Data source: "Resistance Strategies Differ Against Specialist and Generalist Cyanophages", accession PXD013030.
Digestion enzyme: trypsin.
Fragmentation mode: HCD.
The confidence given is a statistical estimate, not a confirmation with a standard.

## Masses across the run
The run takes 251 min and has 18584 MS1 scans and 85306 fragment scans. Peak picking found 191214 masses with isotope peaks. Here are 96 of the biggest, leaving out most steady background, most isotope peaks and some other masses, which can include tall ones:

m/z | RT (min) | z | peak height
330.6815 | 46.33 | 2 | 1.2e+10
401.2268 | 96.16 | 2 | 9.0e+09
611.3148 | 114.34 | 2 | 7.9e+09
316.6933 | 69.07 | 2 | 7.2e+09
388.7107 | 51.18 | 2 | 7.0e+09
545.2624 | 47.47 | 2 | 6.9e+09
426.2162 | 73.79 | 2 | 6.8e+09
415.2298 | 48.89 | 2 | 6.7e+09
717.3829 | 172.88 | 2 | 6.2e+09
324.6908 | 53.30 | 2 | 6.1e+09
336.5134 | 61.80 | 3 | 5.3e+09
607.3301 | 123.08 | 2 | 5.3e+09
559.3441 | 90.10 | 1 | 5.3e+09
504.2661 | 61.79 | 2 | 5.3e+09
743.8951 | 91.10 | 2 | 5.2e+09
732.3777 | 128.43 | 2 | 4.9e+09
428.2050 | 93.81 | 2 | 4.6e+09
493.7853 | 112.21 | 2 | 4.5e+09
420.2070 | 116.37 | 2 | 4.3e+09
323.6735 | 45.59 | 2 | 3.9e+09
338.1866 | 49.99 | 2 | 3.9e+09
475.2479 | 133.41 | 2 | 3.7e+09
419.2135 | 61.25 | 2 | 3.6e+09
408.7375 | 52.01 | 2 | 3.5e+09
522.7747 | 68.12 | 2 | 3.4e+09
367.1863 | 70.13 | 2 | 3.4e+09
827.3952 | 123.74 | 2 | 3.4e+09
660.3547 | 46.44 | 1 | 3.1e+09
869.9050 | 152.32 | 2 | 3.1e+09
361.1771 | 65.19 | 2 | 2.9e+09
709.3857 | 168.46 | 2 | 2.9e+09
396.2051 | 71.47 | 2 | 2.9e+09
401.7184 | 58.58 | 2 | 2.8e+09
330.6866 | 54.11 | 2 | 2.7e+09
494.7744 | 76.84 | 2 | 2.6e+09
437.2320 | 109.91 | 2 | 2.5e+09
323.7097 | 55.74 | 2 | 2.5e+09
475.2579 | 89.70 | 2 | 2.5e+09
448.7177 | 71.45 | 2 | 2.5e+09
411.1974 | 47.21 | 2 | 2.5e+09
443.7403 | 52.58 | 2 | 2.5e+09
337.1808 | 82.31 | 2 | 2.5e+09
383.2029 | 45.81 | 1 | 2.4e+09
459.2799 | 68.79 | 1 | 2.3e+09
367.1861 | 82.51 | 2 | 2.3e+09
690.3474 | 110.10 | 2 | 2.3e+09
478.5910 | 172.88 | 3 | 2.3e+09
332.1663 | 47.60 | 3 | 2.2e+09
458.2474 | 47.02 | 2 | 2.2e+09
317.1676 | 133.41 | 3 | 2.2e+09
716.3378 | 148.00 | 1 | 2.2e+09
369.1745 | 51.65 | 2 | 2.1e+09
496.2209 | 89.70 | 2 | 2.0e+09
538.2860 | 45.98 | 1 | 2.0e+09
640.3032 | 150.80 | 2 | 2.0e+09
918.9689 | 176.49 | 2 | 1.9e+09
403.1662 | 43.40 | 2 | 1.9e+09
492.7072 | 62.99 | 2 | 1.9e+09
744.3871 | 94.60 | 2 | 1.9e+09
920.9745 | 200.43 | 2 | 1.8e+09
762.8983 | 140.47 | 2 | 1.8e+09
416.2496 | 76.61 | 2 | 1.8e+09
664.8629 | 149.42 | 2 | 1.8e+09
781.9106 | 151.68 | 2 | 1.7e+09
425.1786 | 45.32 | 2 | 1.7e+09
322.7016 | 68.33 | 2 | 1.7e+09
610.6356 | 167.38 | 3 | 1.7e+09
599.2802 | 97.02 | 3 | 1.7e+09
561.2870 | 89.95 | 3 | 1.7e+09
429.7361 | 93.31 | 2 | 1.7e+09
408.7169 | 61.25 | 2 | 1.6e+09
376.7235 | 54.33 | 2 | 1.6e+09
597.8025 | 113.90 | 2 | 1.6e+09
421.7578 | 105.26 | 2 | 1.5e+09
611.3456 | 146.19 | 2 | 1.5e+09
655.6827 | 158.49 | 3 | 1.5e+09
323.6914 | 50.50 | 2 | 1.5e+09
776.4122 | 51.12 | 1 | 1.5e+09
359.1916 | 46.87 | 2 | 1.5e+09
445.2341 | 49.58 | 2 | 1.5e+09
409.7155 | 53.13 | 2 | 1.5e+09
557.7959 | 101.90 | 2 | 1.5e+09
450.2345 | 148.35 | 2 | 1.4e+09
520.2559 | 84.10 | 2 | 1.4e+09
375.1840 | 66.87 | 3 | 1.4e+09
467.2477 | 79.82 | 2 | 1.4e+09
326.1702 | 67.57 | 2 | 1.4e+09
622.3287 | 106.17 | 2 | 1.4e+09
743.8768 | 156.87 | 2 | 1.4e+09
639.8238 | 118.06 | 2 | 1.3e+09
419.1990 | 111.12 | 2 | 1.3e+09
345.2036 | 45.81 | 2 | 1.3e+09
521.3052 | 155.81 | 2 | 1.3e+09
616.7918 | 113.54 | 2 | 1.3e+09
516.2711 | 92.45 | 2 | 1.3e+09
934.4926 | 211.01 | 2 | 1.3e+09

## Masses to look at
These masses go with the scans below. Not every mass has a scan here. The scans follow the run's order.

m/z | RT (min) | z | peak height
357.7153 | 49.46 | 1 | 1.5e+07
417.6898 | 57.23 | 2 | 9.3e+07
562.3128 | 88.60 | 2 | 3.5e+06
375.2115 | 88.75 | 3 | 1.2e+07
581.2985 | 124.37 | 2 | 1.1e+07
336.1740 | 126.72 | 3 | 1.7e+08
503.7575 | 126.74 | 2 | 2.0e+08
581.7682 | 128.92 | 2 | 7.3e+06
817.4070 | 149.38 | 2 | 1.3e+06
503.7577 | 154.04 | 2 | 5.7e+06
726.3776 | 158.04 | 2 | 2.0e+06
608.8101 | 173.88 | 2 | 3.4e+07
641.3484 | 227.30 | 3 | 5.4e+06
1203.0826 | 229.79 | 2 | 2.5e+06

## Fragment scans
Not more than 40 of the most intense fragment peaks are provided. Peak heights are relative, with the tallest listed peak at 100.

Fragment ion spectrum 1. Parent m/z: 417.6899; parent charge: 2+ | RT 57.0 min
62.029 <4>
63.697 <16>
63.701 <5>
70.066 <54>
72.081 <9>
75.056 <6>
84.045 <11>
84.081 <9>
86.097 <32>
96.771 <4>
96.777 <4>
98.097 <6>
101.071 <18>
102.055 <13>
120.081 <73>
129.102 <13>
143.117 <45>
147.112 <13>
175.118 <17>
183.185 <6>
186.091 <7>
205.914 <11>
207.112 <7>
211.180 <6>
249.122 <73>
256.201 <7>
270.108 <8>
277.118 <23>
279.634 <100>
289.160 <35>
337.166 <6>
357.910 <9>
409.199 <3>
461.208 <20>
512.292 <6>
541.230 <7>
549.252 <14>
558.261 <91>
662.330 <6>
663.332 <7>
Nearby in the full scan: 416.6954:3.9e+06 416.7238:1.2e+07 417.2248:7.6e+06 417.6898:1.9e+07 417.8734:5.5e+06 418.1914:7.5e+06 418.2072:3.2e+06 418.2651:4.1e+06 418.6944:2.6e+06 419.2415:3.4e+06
Peak labels:
70.066 → immonium P
84.045 → immonium E-H2O
102.055 → immonium E
120.081 → immonium F
175.118 → y1
249.122 → a2
270.108 → PGD internal
277.118 → b2
279.634 → y5++
289.160 → y2
461.208 → y4
541.230 → y5-NH3
558.261 → y5
Interpretation: FEPGDNR (0.35)

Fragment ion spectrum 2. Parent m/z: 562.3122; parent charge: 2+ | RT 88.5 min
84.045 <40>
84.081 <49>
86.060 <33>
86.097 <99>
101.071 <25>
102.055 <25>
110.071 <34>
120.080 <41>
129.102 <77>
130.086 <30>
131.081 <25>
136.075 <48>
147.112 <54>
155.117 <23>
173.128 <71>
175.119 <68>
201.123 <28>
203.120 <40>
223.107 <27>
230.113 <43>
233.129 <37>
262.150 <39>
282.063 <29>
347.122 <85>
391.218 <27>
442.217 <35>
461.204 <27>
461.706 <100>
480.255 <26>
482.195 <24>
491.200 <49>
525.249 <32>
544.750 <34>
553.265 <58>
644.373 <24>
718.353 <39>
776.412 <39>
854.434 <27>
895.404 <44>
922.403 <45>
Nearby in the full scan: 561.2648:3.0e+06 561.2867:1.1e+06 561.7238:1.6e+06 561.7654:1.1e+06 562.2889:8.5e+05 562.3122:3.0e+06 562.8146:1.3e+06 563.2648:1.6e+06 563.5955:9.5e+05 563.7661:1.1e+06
Peak labels:
84.045 → immonium Q-NH3
86.097 → immonium L/I
101.071 → immonium Q
110.071 → immonium H
175.119 → y1
230.113 → b2
391.218 → y7++
480.255 → b4
644.373 → y6
Interpretation: TQIHVN[Deamidated]GVVR (0.50)

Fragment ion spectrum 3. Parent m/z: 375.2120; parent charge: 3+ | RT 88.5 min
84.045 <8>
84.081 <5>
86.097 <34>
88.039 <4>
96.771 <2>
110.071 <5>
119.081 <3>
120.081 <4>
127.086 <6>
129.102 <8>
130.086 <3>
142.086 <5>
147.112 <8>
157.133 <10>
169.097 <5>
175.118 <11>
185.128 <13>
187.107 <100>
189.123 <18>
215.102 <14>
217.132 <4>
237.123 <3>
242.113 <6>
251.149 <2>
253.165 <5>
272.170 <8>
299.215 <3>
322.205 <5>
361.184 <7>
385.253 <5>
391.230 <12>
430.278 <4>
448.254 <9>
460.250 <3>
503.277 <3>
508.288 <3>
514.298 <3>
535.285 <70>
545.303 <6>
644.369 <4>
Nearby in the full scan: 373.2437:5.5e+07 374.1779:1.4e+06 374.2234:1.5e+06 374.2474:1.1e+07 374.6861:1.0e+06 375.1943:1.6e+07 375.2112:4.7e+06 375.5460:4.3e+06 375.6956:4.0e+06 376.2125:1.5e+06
Peak labels:
84.045 → immonium Q-NH3
86.097 → immonium L/I
110.071 → immonium H
175.118 → y1
430.278 → y4
503.277 → y9-NH3++
545.303 → y5
644.369 → y6
Interpretation: TQIHVN[Deamidated]GVVR (0.65)

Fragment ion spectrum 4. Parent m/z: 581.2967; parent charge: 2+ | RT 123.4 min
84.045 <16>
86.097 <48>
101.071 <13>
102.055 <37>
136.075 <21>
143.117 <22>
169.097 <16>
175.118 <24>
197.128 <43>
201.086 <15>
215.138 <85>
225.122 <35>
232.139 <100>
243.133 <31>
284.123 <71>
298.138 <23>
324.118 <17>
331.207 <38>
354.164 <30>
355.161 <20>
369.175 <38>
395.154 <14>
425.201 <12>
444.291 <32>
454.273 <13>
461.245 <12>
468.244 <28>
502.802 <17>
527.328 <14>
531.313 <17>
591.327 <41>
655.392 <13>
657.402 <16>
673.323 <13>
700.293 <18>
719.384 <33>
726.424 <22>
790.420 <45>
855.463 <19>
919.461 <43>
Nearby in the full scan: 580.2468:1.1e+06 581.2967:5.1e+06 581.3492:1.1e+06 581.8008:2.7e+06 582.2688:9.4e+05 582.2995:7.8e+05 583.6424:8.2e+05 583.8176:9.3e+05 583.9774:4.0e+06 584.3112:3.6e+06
Peak labels:
84.045 → immonium E-H2O
86.097 → immonium L/I
101.071 → immonium Q
102.055 → a1
175.118 → y1
201.086 → EA internal
215.138 → a2
225.122 → b2-H2O
232.139 → y2
243.133 → b2
331.207 → y3
354.164 → b3-H2O
425.201 → b4-H2O
444.291 → y4
527.328 → y5-CH4SO
591.327 → y5
700.293 → b6-H2O
719.384 → y6
726.424 → y7-CH4SO
790.420 → y7
855.463 → y8-CH4SO
919.461 → y8
Interpretation: ELEAQM[Oxidation]LVGR (0.99)

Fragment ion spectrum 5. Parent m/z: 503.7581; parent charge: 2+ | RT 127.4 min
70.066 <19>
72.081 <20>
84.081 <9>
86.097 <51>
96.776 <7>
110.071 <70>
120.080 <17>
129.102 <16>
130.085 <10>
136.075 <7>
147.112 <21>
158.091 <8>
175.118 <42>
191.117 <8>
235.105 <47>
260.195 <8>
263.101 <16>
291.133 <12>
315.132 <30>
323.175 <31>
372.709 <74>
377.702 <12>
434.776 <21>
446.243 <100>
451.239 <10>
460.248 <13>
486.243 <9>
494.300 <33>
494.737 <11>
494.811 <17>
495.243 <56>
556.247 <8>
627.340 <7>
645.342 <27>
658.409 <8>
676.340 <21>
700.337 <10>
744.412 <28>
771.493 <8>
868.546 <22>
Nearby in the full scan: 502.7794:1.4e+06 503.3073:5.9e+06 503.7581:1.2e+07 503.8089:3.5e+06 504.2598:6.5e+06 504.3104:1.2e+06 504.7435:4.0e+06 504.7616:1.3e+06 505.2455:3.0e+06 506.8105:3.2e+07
Peak labels:
72.081 → immonium V
86.097 → immonium L/I
110.071 → immonium H
120.080 → immonium F
136.075 → immonium Y
158.091 → y1-NH3
175.118 → y1
235.105 → a2
263.101 → b2
323.175 → y4++
372.709 → y5++
446.243 → y6++
495.243 → p-NH3++
556.247 → b4
645.342 → y4
744.412 → y5
Interpretation: DFVH[Carbamidomethyl]YLR (0.90)

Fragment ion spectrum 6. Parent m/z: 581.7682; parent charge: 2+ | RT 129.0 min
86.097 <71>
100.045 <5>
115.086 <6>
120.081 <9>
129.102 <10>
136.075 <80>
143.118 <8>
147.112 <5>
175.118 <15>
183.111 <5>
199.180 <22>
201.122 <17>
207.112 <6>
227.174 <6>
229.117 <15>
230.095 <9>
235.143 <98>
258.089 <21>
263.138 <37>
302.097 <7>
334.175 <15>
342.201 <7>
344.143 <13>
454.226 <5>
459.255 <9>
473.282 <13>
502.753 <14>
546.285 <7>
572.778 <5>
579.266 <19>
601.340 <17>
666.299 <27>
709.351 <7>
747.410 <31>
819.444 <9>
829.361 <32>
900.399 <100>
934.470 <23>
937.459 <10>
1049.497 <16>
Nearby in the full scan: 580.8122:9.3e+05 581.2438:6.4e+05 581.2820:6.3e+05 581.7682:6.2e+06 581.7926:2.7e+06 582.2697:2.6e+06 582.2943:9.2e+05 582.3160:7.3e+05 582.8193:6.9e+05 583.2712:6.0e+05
Peak labels:
120.081 → immonium F
136.075 → immonium Y
175.118 → y1
230.095 → PC[Carbamidomethyl]-CO internal
235.143 → a2
258.089 → PC[Carbamidomethyl] internal
263.138 → b2
334.175 → b3
579.266 → y4
666.299 → y5
829.361 → y6
900.399 → y7
Interpretation: YVAYSPC[Carbamidomethyl]FR (0.99)

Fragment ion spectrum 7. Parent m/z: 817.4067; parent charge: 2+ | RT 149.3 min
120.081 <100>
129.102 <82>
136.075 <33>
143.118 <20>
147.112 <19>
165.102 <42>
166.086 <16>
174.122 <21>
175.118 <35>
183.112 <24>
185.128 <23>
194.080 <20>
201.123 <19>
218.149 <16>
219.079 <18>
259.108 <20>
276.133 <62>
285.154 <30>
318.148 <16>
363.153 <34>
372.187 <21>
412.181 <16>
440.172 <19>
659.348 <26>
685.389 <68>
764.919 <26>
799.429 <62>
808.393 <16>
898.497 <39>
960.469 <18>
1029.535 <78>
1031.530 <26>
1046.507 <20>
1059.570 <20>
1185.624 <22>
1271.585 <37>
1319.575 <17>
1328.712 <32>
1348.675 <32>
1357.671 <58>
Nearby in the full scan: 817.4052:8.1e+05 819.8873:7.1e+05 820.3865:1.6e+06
Peak labels:
120.081 → immonium F
129.102 → y1-H2O
147.112 → y1
185.128 → AI internal
201.123 → y2-NH3
218.149 → y2
259.108 → b2-NH3
276.133 → b2
685.389 → y7
799.429 → y8
808.393 → p-NH3++
898.497 → y9
1029.535 → y10
1185.624 → y12
1357.671 → y14
Interpretation: FQGDGVMVNPGEAIAK with an M+1 precursor (0.99)

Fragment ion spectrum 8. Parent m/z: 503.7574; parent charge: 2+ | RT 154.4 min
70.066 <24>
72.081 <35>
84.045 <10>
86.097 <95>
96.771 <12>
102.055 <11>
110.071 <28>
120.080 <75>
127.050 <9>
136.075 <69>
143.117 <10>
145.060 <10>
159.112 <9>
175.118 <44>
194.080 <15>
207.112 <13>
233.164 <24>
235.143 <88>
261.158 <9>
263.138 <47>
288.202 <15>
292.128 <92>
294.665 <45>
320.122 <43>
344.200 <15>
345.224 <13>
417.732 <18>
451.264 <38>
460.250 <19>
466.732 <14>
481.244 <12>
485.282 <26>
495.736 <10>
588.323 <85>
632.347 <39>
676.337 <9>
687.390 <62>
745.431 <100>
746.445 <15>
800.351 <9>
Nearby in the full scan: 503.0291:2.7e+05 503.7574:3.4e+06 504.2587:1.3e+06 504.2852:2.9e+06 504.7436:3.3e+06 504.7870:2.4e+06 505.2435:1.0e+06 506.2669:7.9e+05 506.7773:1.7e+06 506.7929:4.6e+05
Peak labels:
72.081 → immonium V
86.097 → immonium L/I
110.071 → immonium H
120.080 → immonium F
136.075 → immonium Y
145.060 → a1
175.118 → y1
288.202 → y2
292.128 → a2
294.665 → y4++
320.122 → b2
344.200 → y5++
417.732 → y6++
451.264 → y3
588.323 → y4
687.390 → y5
Interpretation: [Carbamidomethyl]-DFVHYLR (0.70); D[Carbamidomethyl]FVHYLR (0.20)
The site of the modification is ambiguous.

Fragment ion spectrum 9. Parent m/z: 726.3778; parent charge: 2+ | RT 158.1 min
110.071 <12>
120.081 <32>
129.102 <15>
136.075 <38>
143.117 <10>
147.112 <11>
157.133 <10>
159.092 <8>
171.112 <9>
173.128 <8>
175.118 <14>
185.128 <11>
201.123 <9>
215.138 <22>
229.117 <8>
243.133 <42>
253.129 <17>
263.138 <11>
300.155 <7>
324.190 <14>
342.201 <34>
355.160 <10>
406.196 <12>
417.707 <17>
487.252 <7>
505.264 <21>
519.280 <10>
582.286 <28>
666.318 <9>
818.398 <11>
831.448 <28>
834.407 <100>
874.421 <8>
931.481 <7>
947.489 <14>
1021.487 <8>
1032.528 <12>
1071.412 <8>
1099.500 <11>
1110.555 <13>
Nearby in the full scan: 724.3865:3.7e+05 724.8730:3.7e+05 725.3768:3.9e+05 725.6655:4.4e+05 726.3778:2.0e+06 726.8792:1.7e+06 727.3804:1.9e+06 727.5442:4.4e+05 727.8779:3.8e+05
Peak labels:
110.071 → immonium H
136.075 → immonium Y
201.123 → EV-CO internal
215.138 → a2
229.117 → EV internal
243.133 → b2
253.129 → y2
263.138 → VY internal
324.190 → b3-H2O
342.201 → b3
355.160 → PAGE internal
417.707 → y8++
487.252 → b4-H2O
505.264 → b4
582.286 → PAGEVQ internal
666.318 → y6
834.407 → y8
947.489 → y9
1110.555 → y10
Interpretation: ELVYLPAGEVQPH (0.99)

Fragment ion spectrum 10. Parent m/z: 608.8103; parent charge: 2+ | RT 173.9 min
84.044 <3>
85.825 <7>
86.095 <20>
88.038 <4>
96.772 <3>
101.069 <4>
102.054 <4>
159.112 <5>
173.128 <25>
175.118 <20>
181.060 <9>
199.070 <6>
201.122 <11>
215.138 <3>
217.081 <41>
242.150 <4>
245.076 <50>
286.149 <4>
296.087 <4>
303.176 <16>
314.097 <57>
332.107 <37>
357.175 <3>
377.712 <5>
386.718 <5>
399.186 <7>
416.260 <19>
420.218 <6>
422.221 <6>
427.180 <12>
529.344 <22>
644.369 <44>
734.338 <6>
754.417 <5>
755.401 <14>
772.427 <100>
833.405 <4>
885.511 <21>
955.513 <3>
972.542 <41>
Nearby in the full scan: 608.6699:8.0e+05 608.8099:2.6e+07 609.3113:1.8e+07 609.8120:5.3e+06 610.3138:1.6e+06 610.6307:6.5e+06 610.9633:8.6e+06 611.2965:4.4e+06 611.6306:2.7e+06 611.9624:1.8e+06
Peak labels: no ion series assigned
Interpretation: not identified

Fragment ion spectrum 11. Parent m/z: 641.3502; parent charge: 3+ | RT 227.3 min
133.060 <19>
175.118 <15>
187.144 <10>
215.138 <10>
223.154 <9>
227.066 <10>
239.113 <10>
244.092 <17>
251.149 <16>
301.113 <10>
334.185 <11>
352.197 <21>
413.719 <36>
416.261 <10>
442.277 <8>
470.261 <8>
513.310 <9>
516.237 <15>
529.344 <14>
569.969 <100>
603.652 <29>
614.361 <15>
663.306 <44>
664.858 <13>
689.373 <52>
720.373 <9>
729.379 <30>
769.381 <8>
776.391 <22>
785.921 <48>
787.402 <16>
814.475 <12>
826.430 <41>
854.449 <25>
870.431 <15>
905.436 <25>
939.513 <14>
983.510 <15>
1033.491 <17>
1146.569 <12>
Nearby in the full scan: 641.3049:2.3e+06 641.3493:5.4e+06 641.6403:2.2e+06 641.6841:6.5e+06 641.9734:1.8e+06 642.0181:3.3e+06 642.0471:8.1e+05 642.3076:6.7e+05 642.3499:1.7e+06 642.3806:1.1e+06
Peak labels:
175.118 → y1
187.144 → a2
215.138 → b2
223.154 → HL-CO internal
239.113 → TH internal
251.149 → HL internal
334.185 → b3-H2O
352.197 → b3
413.719 → y6++
416.261 → y3
470.261 → y7++
529.344 → y4
569.969 → y13+++
603.652 → y14+++
664.858 → y10++
689.373 → y5
720.373 → y11-H2O++
729.379 → y11++
785.921 → y12++
826.430 → y6
854.449 → y13++
870.431 → b7
939.513 → y7
983.510 → b8
Interpretation: LTHLEFELLHC[Carbamidomethyl]LLQR (0.99)

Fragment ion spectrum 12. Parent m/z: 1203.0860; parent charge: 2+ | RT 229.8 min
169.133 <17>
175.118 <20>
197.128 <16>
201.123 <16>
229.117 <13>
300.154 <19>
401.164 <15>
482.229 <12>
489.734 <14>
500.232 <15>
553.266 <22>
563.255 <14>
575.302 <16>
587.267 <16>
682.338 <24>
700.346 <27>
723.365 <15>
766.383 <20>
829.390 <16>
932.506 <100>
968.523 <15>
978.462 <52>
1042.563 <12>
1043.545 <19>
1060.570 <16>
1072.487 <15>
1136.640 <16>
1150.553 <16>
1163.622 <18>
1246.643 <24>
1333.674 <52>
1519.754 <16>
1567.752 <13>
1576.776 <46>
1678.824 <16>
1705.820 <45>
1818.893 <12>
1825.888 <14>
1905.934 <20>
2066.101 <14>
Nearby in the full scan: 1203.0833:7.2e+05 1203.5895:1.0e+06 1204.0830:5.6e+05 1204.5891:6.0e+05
Peak labels:
169.133 → PV-CO internal
197.128 → PV internal
201.123 → SI internal
300.154 → IEG internal
401.164 → b4
482.229 → b5-H2O
500.232 → b5
575.302 → y5
587.267 → b6
682.338 → b7-H2O
700.346 → b7
829.390 → b8
932.506 → y8
1042.563 → y9-H2O
1043.545 → y9-NH3
1060.570 → y9
1072.487 → b10
1150.553 → y20-H2O++
1246.643 → y10
1333.674 → y11
1519.754 → y12
1576.776 → y13
1705.820 → y14
1818.893 → y15
1905.934 → y16
Interpretation: STDPVSIEGWSWQPFLEDAIK (0.99)

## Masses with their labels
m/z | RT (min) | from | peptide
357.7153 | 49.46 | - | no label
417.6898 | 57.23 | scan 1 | FEPGDNR (only a guess)
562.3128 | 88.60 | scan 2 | TQIHVN[Deamidated]GVVR (uncertain)
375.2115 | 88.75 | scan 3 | TQIHVN[Deamidated]GVVR (uncertain)
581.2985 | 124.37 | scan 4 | ELEAQM[Oxidation]LVGR
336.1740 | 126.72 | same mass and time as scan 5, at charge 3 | DFVH[Carbamidomethyl]YLR
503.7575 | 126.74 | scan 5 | DFVH[Carbamidomethyl]YLR
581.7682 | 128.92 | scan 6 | YVAYSPC[Carbamidomethyl]FR
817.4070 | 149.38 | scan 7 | FQGDGVMVNPGEAIAK with an M+1 precursor
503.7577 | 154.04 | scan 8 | [Carbamidomethyl]-DFVHYLR (site uncertain)
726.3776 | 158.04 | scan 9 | ELVYLPAGEVQPH
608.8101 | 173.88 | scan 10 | no label
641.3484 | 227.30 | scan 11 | LTHLEFELLHC[Carbamidomethyl]LLQR
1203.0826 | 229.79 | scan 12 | STDPVSIEGWSWQPFLEDAIK